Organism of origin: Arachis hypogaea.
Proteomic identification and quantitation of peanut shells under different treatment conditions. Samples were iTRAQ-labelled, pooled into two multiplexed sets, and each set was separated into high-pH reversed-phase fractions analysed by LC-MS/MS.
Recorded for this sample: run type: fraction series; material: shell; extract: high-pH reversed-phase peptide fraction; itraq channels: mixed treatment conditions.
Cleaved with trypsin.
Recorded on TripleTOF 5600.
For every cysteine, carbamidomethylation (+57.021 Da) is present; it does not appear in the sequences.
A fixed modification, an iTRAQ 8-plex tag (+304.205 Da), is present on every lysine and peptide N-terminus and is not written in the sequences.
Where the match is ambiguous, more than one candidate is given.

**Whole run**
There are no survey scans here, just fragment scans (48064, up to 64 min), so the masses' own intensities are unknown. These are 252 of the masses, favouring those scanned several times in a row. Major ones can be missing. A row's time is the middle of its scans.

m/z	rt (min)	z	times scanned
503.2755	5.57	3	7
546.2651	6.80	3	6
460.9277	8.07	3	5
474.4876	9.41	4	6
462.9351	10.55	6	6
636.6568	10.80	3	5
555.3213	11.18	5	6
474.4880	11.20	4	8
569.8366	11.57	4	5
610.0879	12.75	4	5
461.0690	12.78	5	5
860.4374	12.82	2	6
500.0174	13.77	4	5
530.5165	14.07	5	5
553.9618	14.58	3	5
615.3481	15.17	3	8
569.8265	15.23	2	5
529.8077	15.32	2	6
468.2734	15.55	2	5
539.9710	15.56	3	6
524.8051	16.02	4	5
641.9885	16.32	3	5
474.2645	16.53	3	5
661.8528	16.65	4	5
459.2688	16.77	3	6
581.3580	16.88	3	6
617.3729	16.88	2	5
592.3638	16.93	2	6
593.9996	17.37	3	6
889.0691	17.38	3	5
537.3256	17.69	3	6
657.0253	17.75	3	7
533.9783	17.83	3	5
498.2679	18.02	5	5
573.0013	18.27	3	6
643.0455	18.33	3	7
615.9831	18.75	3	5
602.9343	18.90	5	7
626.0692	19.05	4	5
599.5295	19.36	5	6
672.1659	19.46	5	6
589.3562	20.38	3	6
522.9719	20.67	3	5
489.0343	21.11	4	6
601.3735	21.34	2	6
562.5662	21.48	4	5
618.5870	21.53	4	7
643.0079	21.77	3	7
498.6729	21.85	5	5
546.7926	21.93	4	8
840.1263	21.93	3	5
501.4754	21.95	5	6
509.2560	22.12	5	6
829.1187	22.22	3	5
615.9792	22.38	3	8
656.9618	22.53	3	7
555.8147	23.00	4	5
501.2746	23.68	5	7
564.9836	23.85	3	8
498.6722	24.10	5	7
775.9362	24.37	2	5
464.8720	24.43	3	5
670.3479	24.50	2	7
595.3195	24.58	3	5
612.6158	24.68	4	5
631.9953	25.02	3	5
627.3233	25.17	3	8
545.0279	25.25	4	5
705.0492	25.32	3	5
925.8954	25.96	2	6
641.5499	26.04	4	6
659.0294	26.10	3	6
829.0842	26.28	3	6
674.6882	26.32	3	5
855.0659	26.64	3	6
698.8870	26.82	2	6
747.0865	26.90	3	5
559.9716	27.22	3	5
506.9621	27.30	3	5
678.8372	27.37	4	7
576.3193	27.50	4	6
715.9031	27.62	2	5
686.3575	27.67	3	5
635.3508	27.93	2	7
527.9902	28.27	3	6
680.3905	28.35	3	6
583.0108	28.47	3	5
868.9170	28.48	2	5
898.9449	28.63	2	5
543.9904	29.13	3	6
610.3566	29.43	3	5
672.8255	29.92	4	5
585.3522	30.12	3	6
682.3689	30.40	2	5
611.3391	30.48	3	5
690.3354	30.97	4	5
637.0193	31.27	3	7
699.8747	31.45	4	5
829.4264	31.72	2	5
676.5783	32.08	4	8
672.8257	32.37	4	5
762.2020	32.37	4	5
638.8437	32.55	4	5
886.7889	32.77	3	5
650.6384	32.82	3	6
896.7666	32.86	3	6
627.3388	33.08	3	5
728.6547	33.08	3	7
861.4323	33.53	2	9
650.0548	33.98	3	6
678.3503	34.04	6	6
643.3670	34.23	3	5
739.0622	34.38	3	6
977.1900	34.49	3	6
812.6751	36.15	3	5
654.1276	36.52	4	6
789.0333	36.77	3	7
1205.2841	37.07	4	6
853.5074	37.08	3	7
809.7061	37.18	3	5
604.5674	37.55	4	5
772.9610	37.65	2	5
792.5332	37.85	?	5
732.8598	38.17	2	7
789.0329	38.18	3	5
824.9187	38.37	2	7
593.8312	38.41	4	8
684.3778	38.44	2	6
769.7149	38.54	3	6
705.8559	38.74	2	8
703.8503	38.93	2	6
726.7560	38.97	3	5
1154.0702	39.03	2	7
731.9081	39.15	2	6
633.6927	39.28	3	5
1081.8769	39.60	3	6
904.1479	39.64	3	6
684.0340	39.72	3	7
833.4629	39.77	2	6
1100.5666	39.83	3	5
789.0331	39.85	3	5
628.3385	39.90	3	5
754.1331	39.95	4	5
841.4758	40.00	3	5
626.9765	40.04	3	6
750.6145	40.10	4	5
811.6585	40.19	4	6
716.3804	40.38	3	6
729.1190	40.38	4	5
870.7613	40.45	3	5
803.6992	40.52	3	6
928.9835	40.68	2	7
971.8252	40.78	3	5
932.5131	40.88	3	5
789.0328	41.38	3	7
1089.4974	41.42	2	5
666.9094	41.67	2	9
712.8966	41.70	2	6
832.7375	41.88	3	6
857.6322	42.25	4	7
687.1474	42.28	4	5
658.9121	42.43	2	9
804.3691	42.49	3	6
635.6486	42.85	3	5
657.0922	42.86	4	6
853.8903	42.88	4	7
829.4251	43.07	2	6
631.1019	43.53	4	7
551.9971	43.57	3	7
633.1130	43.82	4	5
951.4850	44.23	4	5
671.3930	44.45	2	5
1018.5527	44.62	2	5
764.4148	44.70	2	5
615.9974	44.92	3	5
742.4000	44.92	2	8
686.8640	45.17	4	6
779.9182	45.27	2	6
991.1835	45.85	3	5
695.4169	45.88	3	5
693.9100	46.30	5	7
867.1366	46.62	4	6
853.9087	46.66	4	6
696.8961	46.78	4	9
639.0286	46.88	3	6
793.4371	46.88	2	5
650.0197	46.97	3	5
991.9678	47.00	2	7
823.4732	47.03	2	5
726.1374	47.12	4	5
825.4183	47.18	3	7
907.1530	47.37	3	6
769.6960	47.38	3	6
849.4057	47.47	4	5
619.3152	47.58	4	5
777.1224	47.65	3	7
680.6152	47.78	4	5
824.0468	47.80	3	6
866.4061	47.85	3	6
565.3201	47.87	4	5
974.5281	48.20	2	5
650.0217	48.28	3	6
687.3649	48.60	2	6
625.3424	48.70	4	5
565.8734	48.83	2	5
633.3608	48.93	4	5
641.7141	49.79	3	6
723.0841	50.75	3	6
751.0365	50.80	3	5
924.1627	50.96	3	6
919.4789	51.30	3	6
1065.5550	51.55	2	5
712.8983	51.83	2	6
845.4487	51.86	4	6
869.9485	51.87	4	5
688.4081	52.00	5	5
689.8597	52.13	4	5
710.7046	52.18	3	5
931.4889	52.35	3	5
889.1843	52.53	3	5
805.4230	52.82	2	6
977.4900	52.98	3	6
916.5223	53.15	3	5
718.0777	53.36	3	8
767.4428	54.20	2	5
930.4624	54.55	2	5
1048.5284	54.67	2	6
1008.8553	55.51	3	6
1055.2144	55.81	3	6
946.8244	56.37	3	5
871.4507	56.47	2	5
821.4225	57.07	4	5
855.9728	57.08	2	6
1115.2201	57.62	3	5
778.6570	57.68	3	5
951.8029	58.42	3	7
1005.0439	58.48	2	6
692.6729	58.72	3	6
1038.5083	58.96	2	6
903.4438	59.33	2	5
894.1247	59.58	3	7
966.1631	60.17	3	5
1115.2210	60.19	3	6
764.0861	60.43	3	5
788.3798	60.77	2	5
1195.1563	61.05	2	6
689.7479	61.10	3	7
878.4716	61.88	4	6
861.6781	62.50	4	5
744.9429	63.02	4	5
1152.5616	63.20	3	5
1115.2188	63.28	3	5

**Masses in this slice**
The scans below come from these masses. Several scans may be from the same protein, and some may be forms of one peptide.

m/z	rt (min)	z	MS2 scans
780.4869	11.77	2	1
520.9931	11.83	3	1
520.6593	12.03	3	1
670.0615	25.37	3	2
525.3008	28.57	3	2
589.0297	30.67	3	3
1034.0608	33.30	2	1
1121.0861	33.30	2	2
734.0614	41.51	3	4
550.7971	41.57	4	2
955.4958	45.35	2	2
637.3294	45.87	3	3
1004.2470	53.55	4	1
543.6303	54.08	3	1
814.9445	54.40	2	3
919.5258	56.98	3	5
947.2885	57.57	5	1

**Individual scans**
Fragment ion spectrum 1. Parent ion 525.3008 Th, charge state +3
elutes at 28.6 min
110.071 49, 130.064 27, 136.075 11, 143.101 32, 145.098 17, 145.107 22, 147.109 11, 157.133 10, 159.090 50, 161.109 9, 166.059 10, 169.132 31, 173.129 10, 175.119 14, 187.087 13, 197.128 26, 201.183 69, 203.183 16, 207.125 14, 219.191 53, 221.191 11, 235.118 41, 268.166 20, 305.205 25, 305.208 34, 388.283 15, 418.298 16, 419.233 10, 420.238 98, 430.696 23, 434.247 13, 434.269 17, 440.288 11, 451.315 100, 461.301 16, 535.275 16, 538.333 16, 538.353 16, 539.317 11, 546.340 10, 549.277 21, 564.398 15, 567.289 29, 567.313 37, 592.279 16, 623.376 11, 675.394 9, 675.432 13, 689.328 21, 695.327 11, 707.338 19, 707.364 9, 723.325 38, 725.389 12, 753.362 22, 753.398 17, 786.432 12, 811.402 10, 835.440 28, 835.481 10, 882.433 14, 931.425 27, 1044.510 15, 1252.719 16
Peaks accounted for:
159.090  W immonium
420.238  b1+
451.315  y1+
539.317  a2+
564.398  y2+
567.313  b2+
675.432  y3-NH3+
725.389  a3+
753.398  b3+
882.433  b4+
First choice: DFWEQIK
Confidence in the match: 90%
Protein: Uncharacterized protein (Ahy_A05g022374, A0A445D0L3)

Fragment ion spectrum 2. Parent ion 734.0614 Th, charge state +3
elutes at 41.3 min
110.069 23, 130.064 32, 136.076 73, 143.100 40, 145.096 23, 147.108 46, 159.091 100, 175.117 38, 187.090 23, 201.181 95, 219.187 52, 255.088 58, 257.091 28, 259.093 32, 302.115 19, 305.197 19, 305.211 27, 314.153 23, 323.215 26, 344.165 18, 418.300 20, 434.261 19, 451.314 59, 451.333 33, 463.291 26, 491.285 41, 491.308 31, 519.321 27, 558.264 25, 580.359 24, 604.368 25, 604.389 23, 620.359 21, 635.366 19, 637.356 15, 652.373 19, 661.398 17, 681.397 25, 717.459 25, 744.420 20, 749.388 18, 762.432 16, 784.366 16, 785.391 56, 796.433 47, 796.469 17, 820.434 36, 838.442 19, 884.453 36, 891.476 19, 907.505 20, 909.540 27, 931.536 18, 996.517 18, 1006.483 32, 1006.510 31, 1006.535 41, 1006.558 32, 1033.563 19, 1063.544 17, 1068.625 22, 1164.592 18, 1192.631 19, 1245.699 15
Peaks accounted for:
159.091  W immonium
305.211  tag ion
451.314  y1+
463.291  a1+
491.285  b1+
580.359  y2+
604.368  b2+
661.398  b3+
744.420  b4-H2O+
762.432  b4+
891.476  b5+
1006.510  b6+
First choice: WIGTEDWVTDIEK
Confidence in the match: 45%
Not ruled out: WIGTEDWVTDLEK, 45%; WIGTEDWVLNTEK at M+1, 10%
Protein: a variant or close relative of Alpha-1,4 glucan phosphorylase (Ahy_A10g047551, A0A445B2U3)

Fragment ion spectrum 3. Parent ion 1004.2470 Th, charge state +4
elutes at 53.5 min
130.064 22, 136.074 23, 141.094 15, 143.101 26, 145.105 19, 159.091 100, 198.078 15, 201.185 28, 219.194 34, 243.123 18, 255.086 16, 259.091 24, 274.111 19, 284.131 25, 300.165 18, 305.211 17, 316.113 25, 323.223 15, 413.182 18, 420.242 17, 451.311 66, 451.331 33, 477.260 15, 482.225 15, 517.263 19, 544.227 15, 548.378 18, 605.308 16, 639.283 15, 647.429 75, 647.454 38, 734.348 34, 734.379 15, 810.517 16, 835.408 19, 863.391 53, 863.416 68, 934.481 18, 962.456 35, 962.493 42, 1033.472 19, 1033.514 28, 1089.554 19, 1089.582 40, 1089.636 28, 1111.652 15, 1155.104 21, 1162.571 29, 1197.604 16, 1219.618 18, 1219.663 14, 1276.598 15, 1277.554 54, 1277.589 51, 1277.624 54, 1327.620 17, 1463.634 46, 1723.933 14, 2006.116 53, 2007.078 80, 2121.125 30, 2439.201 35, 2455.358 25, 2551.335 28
Peaks accounted for:
136.074  Y immonium
159.091  W immonium
259.091  internal EE
305.211  tag ion
316.113  internal AED
413.182  internal PWE
420.242  b1+
451.311  y1+
477.260  b2+
605.308  b3+
647.429  y3+
734.348  b4+
810.517  y4+
835.408  a5+
863.416  b5+
934.481  a6+
962.456  b6+
1033.514  b7+
1089.582  y16++
1155.104  y17++
1162.571  b8+
1219.618  y18++
1277.589  b9+
1463.634  b10+
1723.933  y12+
2007.078  y14+
2121.125  y15+
2551.335  y19+
First choice: DGQEEVAEDWLEMGNPWEIVRN(deam)DVSYPVK
Confidence in the match: 55%
Not ruled out: DGQEEVAEDWLEMGN(deam)PWEIVRNDVSYPVK, 35%
Protein: Alpha-1,4 glucan phosphorylase (Ahy_A10g047551, A0A445B2U3)

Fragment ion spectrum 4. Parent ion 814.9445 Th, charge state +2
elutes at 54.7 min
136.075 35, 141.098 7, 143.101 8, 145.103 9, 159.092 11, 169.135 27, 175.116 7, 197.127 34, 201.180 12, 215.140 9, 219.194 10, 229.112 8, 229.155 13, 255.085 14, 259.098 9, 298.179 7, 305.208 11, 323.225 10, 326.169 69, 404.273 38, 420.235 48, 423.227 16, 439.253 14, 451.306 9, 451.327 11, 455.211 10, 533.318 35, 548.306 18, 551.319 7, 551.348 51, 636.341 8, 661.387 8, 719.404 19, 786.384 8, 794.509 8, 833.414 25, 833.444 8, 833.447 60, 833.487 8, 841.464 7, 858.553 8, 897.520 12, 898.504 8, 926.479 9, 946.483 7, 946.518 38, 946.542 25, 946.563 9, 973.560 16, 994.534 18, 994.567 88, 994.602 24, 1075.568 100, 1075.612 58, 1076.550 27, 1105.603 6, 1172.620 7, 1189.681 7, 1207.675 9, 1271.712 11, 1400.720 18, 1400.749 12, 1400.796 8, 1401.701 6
Peaks accounted for:
159.092  W immonium
229.155  y2+
326.169  internal EPV
420.235  b1+
439.253  y4-H2O+
533.318  b2+
719.404  b3+
833.447  b4+
946.542  b5+
1075.568  b6+
1172.620  b7+
1271.712  b8+
1400.749  b9+
First choice: DIWNIEPVELP
Confidence in the match: 99%
Protein: Alpha-1,4 glucan phosphorylase (Ahy_A10g047551, A0A445B2U3)

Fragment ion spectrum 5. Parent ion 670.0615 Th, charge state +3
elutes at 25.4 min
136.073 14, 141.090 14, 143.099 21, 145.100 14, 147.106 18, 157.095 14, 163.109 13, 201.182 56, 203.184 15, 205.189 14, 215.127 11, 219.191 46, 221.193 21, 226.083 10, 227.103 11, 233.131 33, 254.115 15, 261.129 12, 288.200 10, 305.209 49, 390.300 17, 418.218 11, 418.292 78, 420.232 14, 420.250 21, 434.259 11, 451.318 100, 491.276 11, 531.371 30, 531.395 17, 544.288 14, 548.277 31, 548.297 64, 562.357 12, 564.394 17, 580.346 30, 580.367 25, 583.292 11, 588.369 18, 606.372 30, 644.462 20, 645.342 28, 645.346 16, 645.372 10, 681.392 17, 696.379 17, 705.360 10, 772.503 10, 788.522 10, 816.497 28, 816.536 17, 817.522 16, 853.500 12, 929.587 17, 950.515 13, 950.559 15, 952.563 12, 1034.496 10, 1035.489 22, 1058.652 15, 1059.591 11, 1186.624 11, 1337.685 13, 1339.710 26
Peaks accounted for:
390.300  a1+
418.292  b1+
451.318  y1+
562.357  y2-H2O+
580.367  y2+
588.369  b3-H2O+
606.372  b3+
788.522  a5+
816.497  b5+
853.500  y5+
929.587  b6+
950.559  y6+
1058.652  b7+
First choice: ITSPLLEPSSVEK
Confidence in the match: 99%
Protein: Proteasome alpha-type subunits domain-containing protein (Ahy_B09g099764, A0A444XVQ8)

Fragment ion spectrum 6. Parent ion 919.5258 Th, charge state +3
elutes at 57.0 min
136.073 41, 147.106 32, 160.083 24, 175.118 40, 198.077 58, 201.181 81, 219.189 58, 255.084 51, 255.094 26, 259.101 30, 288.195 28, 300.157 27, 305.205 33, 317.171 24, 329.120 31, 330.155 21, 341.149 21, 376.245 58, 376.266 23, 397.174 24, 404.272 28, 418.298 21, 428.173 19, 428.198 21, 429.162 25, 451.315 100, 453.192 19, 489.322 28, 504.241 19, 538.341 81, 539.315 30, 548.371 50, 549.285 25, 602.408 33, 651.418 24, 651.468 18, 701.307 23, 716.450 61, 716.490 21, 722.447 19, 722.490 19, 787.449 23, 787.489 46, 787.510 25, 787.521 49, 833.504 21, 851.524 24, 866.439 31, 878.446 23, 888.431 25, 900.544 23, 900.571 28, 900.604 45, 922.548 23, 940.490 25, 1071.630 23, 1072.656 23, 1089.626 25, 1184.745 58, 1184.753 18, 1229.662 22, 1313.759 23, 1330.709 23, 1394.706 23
Peaks accounted for:
136.073  Y immonium
376.245  b1+
451.315  y1+
489.322  b2+
538.341  y2+
602.408  b3+
651.418  y3+
716.450  b4+
787.489  b5+
833.504  y5-H2O+
851.524  y5+
900.571  b6+
922.548  y6+
1071.630  b8+
1184.745  b9+
1229.662  y9+
1313.759  b10+
1330.709  y10+
First choice: ALLNAIGNLELTGSYAEALSK
Confidence in the match: 99%
Protein: Alpha-1,4 glucan phosphorylase (Ahy_A10g047551, A0A445B2U3)

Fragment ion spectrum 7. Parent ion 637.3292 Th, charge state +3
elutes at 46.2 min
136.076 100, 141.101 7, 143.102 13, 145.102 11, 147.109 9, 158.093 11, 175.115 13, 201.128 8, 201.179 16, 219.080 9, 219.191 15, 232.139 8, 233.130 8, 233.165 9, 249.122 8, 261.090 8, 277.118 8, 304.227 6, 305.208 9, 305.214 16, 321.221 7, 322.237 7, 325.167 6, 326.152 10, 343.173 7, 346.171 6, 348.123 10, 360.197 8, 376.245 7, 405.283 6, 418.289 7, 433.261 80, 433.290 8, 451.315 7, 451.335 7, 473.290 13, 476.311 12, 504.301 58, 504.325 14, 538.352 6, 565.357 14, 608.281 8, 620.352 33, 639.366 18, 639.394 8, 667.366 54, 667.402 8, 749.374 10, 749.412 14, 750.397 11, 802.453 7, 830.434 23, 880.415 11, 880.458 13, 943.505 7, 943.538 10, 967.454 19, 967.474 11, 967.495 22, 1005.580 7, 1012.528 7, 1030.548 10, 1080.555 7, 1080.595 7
Peaks accounted for:
136.076  Y immonium
158.093  y1-NH3+
219.080  internal SM
232.139  y2+
249.122  internal EF-CO
261.090  internal ME
277.118  internal EF
305.214  tag ion
343.173  y3-NH3+
348.123  internal SME
360.197  y3+
405.283  a1+
473.290  y4+
476.311  a2+
504.301  b2+
620.352  y5+
639.366  a3+
667.366  b3+
830.434  b4+
943.505  b5+
967.474  y8+
1012.528  b6-H2O+
1030.548  b6+
1080.555  y9+
First choice: QAYYLSMEFLQGR
Confidence in the match: 99%
Protein: Alpha-1,4 glucan phosphorylase (Ahy_A10g047551, A0A445B2U3)

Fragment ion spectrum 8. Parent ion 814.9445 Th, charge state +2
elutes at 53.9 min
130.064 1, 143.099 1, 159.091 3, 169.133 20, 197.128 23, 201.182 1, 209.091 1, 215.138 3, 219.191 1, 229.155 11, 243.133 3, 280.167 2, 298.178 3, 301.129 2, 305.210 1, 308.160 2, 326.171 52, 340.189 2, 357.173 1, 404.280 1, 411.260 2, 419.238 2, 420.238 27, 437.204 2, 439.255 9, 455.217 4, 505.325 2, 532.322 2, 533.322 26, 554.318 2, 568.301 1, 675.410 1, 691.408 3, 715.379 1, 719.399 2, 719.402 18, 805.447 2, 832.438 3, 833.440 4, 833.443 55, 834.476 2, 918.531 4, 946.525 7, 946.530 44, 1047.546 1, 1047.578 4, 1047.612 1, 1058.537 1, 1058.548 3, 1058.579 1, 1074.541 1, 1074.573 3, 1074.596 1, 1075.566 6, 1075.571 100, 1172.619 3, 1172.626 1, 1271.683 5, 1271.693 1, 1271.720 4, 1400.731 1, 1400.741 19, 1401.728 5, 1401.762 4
Same precursor as scan 4. The peaks in common include that scan's b3+, b4+, b5+, b6+, b7+, b8+, b9+ and y2+.
Peaks accounted for:
159.091  W immonium
169.133  internal PV-CO
197.128  internal PV
215.138  internal IE-CO
229.155  y2+
243.133  internal IE
301.129  internal WN
305.210  tag ion
308.160  internal EPV-H2O
326.171  internal EPV
340.189  y3-H2O+
357.173  internal NIE
420.238  b1+
439.255  y4-H2O+
505.325  a2+
533.322  b2+
554.318  y5+
691.408  a3+
719.402  b3+
805.447  a4+
833.443  b4+
918.531  a5+
946.530  b5+
1047.578  a6+
1058.548  b6-NH3+
1075.571  b6+
1172.626  b7+
1271.693  b8+
1400.731  b9+
First choice: DIWNIEPVELP
Confidence in the match: 99%
Protein: Alpha-1,4 glucan phosphorylase (Ahy_A10g047551, A0A445B2U3)

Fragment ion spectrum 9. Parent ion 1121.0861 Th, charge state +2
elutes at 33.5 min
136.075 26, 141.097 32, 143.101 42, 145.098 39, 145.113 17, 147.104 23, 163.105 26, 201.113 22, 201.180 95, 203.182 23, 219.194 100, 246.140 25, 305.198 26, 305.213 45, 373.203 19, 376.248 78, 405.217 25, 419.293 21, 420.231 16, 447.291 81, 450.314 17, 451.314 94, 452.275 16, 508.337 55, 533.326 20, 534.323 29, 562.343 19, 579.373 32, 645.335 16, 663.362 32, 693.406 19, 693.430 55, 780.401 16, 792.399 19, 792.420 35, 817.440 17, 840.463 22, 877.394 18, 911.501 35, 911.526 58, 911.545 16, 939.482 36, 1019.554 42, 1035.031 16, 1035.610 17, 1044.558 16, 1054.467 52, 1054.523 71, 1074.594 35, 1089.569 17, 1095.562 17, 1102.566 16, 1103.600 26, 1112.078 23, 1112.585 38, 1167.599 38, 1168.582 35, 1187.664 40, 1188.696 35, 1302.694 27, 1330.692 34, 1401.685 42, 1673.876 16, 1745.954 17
Peaks accounted for:
136.075  Y immonium
305.213  tag ion
376.248  b1+
419.293  a2+
447.291  b2+
451.314  y1+
508.337  y2+
534.323  b3+
562.343  y3-NH3+
579.373  y3+
663.362  b4+
693.430  y4+
792.399  b5+
911.526  y6+
939.482  b6+
1074.594  y7+
1112.078  p-H2O++
1112.585  p-NH3++
1167.599  b8+
1187.664  y8+
1302.694  y9+
1401.685  b10+
First choice: AASEEFDLYAFNAGK
Confidence in the match: 99%
Protein: Alpha-1,4 glucan phosphorylase (Ahy_A10g047551, A0A445B2U3)

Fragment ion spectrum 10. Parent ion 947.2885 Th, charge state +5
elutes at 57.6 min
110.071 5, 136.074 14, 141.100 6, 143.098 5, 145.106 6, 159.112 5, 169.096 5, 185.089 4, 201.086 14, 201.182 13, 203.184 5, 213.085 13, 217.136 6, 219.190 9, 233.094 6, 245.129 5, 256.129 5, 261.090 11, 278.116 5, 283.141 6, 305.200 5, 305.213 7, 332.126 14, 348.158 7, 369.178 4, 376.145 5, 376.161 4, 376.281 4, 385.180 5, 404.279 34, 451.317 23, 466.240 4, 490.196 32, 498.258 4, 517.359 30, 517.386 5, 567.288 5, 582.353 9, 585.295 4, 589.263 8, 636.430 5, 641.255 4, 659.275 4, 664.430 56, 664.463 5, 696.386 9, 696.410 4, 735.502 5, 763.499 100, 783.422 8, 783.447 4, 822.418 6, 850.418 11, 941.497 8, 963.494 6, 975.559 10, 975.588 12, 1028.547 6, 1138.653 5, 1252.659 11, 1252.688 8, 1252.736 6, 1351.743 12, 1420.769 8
Peaks accounted for:
110.071  H immonium
136.074  Y immonium
169.096  internal PA
201.086  internal AE
213.085  internal PD
217.136  internal ML-CO
233.094  internal EM-CO
245.129  internal ML
256.129  internal PAS
261.090  internal EM
305.213  tag ion
332.126  internal AEM
376.281  a1+
404.279  b1+
451.317  y1+
466.240  internal LSQH
498.258  internal PASEL
517.359  b2+
582.353  y2+
589.263  internal PDYNV
636.430  a3+
664.430  b3+
696.410  y3+
735.502  a4+
763.499  b4+
783.422  y4+
941.497  y6+
975.588  b6+
1028.547  y7+
1138.653  b7+
1252.688  b8+
1351.743  b9+
1420.769  b10-H2O+
First choice: VIFVPDYNVSVAEMLIPASELSQHISTAGMEASGTSNMK
Confidence in the match: 90%
Protein: Alpha-1,4 glucan phosphorylase (Ahy_A10g047551, A0A445B2U3)

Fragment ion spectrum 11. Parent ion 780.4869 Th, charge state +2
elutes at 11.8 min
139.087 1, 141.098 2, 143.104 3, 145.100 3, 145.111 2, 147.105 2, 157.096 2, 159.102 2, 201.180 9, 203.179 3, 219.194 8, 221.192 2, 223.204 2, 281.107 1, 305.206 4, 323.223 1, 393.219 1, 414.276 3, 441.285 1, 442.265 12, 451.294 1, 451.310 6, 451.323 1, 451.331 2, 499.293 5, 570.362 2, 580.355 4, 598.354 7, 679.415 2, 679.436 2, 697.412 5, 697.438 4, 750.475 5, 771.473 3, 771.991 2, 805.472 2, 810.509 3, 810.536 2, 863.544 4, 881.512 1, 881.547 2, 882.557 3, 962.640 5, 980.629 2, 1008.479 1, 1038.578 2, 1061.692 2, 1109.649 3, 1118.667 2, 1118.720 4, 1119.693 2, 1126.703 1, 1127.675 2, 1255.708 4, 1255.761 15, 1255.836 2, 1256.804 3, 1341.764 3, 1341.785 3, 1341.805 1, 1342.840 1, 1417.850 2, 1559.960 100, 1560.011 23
Peaks accounted for:
414.276  a1+
441.285  b6++
442.265  b1+
451.323  y1+
499.293  b2+
570.362  a3+
580.355  y2+
598.354  b3+
679.415  b4-H2O+
679.436  y3+
697.438  b4+
750.475  y4+
771.473  p-H2O++
771.991  p-NH3++
810.509  b5+
863.544  y5+
881.547  b6+
980.629  b7+
1061.692  y7+
1109.649  b8+
1118.720  y8+
First choice: HGVVLAVEK
Confidence in the match: 99%
Protein: Proteasome alpha-type subunits domain-containing protein (Ahy_B09g099764, A0A444XVQ8)

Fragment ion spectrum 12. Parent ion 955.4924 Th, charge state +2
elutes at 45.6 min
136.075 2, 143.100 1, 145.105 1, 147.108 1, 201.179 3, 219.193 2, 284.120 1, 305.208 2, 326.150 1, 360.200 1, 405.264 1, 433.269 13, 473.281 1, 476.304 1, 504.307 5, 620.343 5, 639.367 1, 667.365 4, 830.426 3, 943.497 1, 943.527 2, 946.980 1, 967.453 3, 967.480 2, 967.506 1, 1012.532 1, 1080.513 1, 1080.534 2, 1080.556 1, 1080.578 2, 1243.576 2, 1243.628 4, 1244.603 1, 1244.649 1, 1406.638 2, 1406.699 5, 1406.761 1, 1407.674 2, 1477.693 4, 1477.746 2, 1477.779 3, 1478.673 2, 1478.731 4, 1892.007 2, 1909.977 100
The same neutral mass as scan 7, at another charge. The peaks in common include that scan's b3+, b4+, b5+, y3+, y4+, y5+, y8+ and y9+.
Peaks accounted for:
136.075  Y immonium
360.200  y3+
433.269  b1+
473.281  y4+
476.304  a2+
504.307  b2+
620.343  y5+
639.367  a3+
667.365  b3+
830.426  b4+
943.527  b5+
946.980  p-NH3++
967.453  y8+
1012.532  b6-H2O+
1080.556  y9+
1243.628  y10+
1406.699  y11+
1477.693  y12+
1909.977  p+
First choice: QAYYLSMEFLQGR
Confidence in the match: 99%
Protein: Alpha-1,4 glucan phosphorylase (Ahy_A10g047551, A0A445B2U3)

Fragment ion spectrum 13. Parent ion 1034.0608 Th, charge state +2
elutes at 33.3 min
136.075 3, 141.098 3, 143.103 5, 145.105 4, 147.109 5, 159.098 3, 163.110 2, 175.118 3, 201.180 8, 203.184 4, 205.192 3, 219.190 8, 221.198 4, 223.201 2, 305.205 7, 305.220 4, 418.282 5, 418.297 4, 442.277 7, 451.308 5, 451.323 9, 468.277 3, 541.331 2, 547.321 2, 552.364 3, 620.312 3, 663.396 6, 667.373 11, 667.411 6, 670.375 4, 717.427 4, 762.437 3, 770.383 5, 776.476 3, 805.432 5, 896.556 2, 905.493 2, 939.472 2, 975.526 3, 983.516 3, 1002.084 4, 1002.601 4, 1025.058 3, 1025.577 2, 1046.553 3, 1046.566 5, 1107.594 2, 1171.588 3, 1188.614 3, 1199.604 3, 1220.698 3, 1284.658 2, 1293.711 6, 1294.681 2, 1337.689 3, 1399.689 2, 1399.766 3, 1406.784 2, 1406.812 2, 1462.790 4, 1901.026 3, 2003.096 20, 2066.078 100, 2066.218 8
Peaks accounted for:
175.118  y1+
442.277  b1+
541.331  b2+
670.375  b3+
896.556  b5+
1025.058  p-H2O++
1025.577  b6+
1171.588  y9+
1284.658  y10+
1462.790  y12-CH4SO+
First choice: HVEIIEM(ox)IDHELIR
Confidence in the match: 90%
Protein: Alpha-1,4 glucan phosphorylase (Ahy_A10g047551, A0A445B2U3)

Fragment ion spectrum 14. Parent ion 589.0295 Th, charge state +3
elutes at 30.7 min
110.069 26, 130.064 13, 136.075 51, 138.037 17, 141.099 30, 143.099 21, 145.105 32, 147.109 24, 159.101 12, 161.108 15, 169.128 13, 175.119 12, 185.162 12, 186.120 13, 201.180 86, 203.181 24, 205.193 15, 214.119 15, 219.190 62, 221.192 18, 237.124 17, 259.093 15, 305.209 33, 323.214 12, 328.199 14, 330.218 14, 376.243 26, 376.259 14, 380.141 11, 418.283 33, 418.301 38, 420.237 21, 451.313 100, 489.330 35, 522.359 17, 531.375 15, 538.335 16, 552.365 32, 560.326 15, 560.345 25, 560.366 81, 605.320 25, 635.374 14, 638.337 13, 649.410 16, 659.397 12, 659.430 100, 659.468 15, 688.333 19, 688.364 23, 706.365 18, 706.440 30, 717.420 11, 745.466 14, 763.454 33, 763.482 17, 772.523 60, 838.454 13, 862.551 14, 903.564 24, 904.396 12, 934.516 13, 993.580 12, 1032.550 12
Peaks accounted for:
214.119  internal VGG
305.209  tag ion
376.243  b1+
451.313  y1+
489.330  b2+
552.365  y2+
560.366  b3+
649.410  y3+
659.430  b4+
706.440  y4+
745.466  y5-H2O+
763.454  y5+
772.523  b5+
903.564  b6+
993.580  y7+
First choice: AIAVIMVGGPTK
Confidence in the match: 99%
Protein: Uncharacterized protein (Ahy_A05g022374, A0A445D0L3)

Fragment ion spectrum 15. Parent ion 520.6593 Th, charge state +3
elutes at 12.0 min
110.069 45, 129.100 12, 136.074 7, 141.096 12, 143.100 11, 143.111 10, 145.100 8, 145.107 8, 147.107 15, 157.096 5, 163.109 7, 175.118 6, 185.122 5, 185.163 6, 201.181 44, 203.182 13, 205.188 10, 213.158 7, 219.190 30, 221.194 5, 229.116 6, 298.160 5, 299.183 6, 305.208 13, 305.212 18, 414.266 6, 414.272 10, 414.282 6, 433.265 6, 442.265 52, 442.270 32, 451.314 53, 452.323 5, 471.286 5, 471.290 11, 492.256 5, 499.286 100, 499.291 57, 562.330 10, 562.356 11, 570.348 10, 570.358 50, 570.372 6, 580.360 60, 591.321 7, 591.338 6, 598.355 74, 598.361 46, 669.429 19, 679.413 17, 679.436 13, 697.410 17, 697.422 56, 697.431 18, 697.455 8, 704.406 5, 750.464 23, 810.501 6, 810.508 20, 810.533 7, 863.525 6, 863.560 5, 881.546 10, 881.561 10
Same neutral mass as scan 11, at another charge and at about the same time. Shared peaks include that scan's b4+, b5+, b6+, y1+, y2+, y3+, y4+ and y5+.
Peaks accounted for:
110.069  H immonium
305.212  tag ion
414.272  a1+
442.270  b1+
451.314  y1+
471.290  a2+
499.291  b2+
562.356  y2-H2O+
570.372  a3+
580.360  y2+
598.361  b3+
669.429  a4+
679.413  b4-H2O+
679.436  y3+
697.431  b4+
750.464  y4+
810.508  b5+
863.525  b6-H2O+
863.560  y5+
881.546  b6+
First choice: HGVVLAVEK
Confidence in the match: 99%
Protein: Proteasome alpha-type subunits domain-containing protein (Ahy_B09g099764, A0A444XVQ8)

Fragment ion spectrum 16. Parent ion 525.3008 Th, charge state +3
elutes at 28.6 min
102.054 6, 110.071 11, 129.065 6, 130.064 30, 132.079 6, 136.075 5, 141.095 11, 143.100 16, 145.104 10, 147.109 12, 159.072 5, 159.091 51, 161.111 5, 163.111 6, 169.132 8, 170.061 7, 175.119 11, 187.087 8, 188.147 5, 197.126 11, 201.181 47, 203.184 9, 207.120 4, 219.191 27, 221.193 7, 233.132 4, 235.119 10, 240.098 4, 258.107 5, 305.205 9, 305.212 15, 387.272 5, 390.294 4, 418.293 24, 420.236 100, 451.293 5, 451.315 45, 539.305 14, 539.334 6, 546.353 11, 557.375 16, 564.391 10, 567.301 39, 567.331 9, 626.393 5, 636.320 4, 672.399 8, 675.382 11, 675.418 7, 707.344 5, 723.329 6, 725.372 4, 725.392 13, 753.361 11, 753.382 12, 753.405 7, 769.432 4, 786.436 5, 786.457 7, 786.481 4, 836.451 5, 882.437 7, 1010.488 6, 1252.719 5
Same precursor as scan 1 and at about the same time. Recurring here: scan 1's b1+, b2+, b3+, b4+, y1+ and y2+.
Peaks accounted for:
102.054  E immonium
159.091  W immonium
305.212  tag ion
420.236  b1+
451.315  y1+
539.305  a2+
564.391  y2+
567.301  b2+
675.418  y3-NH3+
725.392  a3+
753.382  b3+
882.437  b4+
1010.488  b5+
First choice: DFWEQIK
Confidence in the match: 90%
Protein: Uncharacterized protein (Ahy_A05g022374, A0A445D0L3)

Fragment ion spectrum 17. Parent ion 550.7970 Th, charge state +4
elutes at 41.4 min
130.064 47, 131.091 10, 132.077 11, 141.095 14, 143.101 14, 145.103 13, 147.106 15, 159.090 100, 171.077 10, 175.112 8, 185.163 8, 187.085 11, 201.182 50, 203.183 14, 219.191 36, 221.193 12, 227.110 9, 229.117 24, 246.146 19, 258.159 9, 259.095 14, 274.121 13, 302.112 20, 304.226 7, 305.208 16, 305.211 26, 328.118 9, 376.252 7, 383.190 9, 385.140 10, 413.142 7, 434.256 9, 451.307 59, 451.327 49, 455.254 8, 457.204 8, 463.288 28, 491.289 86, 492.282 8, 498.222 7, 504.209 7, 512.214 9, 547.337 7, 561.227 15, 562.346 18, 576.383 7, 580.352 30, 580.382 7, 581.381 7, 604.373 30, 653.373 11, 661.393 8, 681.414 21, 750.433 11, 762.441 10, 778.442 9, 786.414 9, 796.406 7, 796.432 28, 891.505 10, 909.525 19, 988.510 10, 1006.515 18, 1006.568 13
Peaks accounted for:
159.090  W immonium
305.211  tag ion
451.327  y1+
455.254  y5++
463.288  a1+
491.289  b1+
562.346  y2-H2O+
576.383  a2+
580.352  y2+
604.373  b2+
661.393  b3+
762.441  b4+
891.505  b5+
909.525  y5+
988.510  b6-H2O+
1006.515  b6+
First choice: WIGTEDWVTDIEK
Confidence in the match: 50%
Not ruled out: WIGTEDWVTDLEK, 50%
Protein: a variant or close relative of Alpha-1,4 glucan phosphorylase (Ahy_A10g047551, A0A445B2U3)

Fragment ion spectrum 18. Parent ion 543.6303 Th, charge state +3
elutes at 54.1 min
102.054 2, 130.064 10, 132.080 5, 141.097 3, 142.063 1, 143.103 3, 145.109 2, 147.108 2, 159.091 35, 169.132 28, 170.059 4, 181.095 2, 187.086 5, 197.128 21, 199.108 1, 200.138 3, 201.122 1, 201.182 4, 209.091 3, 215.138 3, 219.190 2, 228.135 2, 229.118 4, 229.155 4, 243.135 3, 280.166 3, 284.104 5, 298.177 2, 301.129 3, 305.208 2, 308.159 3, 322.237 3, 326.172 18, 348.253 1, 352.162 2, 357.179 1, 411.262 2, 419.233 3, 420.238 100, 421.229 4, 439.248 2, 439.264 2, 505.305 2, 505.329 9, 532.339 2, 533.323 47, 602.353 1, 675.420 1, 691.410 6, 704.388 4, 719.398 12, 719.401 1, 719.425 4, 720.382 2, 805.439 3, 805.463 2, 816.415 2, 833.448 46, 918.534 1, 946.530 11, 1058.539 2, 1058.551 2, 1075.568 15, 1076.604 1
The same neutral mass as scan 4, in a different charge state. Shared peaks include that scan's b1+, b2+, b3+, b4+, b5+, b6+ and y2+.
Peaks accounted for:
102.054  E immonium
159.091  W immonium
169.132  internal PV-CO
197.128  internal PV
200.138  internal NI-CO
201.122  internal VE-CO
215.138  internal IE-CO
228.135  internal NI
229.118  internal VE
229.155  y2+
243.135  internal IE
301.129  internal WN
308.159  internal EPV-H2O
326.172  internal EPV
357.179  internal NIE
420.238  b1+
439.248  y4-H2O+
505.329  a2+
533.323  b2+
691.410  a3+
719.401  b3+
816.415  b4-NH3+
833.448  b4+
918.534  a5+
946.530  b5+
1058.551  b6-NH3+
1075.568  b6+
First choice: DIWNIEPVELP
Confidence in the match: 99%
Protein: Alpha-1,4 glucan phosphorylase (Ahy_A10g047551, A0A445B2U3)

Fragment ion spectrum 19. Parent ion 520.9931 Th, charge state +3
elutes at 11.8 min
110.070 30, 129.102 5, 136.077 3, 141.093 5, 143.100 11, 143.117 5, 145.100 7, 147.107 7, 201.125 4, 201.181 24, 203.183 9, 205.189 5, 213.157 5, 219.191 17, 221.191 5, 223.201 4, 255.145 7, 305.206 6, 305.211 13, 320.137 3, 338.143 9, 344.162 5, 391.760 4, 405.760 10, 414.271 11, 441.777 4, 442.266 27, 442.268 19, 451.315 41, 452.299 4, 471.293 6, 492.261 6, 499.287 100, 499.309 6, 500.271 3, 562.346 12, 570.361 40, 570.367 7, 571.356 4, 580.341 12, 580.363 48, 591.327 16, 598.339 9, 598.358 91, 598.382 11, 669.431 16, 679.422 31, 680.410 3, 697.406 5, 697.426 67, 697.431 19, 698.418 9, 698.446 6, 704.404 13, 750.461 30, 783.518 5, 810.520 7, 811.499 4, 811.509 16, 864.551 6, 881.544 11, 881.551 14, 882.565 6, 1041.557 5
Peaks accounted for:
110.070  H immonium
213.157  internal VL
305.211  tag ion
405.760  b5++
414.271  a1+
442.268  b1+
451.315  y1+
471.293  a2+
499.287  b2+
562.346  y2-H2O+
570.367  a3+
580.341  b3-H2O+
580.363  y2+
598.358  b3+
669.431  a4+
679.422  y3+
697.431  b4+
750.461  y4+
810.520  b5+
881.551  b6+
First choice: HGVVLAVEK at M+1
Confidence in the match: 99%
Protein: Proteasome alpha-type subunits domain-containing protein (Ahy_B09g099764, A0A444XVQ8)

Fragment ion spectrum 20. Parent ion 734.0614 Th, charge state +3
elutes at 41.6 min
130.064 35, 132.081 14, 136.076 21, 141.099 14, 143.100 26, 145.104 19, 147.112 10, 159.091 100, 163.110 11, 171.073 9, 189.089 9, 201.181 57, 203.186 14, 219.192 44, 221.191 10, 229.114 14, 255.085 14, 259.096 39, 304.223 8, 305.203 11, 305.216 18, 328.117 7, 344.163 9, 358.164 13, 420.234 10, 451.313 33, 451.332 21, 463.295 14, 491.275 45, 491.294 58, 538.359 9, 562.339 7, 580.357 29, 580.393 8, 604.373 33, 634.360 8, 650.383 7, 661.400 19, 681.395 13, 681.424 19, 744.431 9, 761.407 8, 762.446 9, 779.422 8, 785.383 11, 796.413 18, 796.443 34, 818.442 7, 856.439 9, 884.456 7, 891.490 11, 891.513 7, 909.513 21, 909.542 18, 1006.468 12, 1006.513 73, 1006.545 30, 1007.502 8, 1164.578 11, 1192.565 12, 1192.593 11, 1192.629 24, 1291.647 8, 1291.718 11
Peaks accounted for:
159.091  W immonium
451.313  y1+
463.295  a1+
491.294  b1+
562.339  y2-H2O+
580.357  y2+
604.373  b2+
661.400  b3+
744.431  b4-H2O+
762.446  b4+
891.490  b5+
891.513  y5-H2O+
909.513  y5+
1006.513  b6+
1192.593  b7+
1291.647  b8+
First choice: WIGTEDWVTDIEK
Confidence in the match: 50%
Not ruled out: WIGTEDWVTDLEK, 50%
Protein: a variant or close relative of Alpha-1,4 glucan phosphorylase (Ahy_A10g047551, A0A445B2U3)

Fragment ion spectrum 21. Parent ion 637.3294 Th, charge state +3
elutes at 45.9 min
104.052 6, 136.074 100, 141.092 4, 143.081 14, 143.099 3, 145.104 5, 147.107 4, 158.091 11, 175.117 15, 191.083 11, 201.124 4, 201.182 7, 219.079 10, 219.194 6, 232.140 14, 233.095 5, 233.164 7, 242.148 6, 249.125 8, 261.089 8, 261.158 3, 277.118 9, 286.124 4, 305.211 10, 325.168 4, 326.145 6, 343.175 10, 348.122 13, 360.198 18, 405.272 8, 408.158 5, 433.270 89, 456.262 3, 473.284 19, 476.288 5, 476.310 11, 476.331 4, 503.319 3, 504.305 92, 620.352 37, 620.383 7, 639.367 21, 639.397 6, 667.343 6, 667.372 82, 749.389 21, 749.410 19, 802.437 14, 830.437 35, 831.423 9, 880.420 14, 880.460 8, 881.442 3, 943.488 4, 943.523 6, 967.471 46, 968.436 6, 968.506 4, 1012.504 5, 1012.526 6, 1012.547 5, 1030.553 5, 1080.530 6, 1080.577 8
Same precursor as scan 7 and at about the same time. Recurring here: that scan's b4+, b5+, b6+, y2+, y3+, y4+, y5+ and y8+.
Peaks accounted for:
104.052  M immonium
136.074  Y immonium
158.091  y1-NH3+
175.117  y1+
191.083  internal SM-CO
201.124  internal LS
219.079  internal SM
232.140  y2+
233.095  internal ME-CO
233.164  internal FL-CO
242.148  internal LQ
249.125  internal EF-CO
261.089  internal ME
261.158  internal FL
277.118  internal EF
305.211  tag ion
343.175  y3-NH3+
348.122  internal SME
360.198  y3+
405.272  a1+
408.158  internal MEF
433.270  b1+
456.262  y4-NH3+
473.284  y4+
476.310  a2+
504.305  b2+
620.352  y5+
639.367  a3+
667.372  b3+
749.389  y6+
802.437  a4+
830.437  b4+
880.420  y7+
943.523  b5+
967.471  y8+
1012.547  b6-H2O+
1030.553  b6+
First choice: QAYYLSMEFLQGR
Confidence in the match: 99%
Protein: Alpha-1,4 glucan phosphorylase (Ahy_A10g047551, A0A445B2U3)

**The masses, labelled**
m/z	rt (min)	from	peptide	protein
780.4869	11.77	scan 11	HGVVLAVEK	Proteasome alpha-type subunits domain-containing protein (A0A444XVQ8)
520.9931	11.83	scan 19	HGVVLAVEK at M+1	Proteasome alpha-type subunits domain-containing protein (A0A444XVQ8)
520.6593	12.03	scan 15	HGVVLAVEK	Proteasome alpha-type subunits domain-containing protein (A0A444XVQ8)
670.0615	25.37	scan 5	ITSPLLEPSSVEK	Proteasome alpha-type subunits domain-containing protein (A0A444XVQ8)
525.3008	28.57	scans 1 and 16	DFWEQIK	Uncharacterized protein (A0A445D0L3)
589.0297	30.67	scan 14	AIAVIMVGGPTK	Uncharacterized protein (A0A445D0L3)
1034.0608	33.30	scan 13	HVEIIEM(ox)IDHELIR	Alpha-1,4 glucan phosphorylase (A0A445B2U3)
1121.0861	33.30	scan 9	AASEEFDLYAFNAGK	Alpha-1,4 glucan phosphorylase (A0A445B2U3)
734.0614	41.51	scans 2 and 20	WIGTEDWVTDIEK (I or L uncertain)	a variant or close relative of Alpha-1,4 glucan phosphorylase (A0A445B2U3)
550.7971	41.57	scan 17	WIGTEDWVTDIEK (I or L uncertain)	a variant or close relative of Alpha-1,4 glucan phosphorylase (A0A445B2U3)
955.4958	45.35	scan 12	QAYYLSMEFLQGR	Alpha-1,4 glucan phosphorylase (A0A445B2U3)
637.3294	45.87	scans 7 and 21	QAYYLSMEFLQGR	Alpha-1,4 glucan phosphorylase (A0A445B2U3)
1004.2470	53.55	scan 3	DGQEEVAEDWLEMGNPWEIVRN(deam)DVSYPVK (site uncertain)	Alpha-1,4 glucan phosphorylase (A0A445B2U3)
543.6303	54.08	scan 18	DIWNIEPVELP	Alpha-1,4 glucan phosphorylase (A0A445B2U3)
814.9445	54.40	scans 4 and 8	DIWNIEPVELP	Alpha-1,4 glucan phosphorylase (A0A445B2U3)
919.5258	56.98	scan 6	ALLNAIGNLELTGSYAEALSK	Alpha-1,4 glucan phosphorylase (A0A445B2U3)
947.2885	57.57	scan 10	VIFVPDYNVSVAEMLIPASELSQHISTAGMEASGTSNMK	Alpha-1,4 glucan phosphorylase (A0A445B2U3)

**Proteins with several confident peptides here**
- Scans 1, 14 and 16: 2 peptides of Uncharacterized protein (Ahy_A05g022374, A0A445D0L3). These scans cover residues 8-19 and 256-262 of its 398 residues.
- Scans 2, 3, 4, 6, 7, 8, 9, 10, 12, 13, 17, 18, 20 and 21: 8 peptides of Alpha-1,4 glucan phosphorylase (Ahy_A10g047551, A0A445B2U3) or of its close relatives.
- Scans 5, 11, 15 and 19: 2 peptides of Proteasome alpha-type subunits domain-containing protein (Ahy_B09g099764, A0A444XVQ8). These scans cover residues 94-102 and 104-116 of its 355 residues.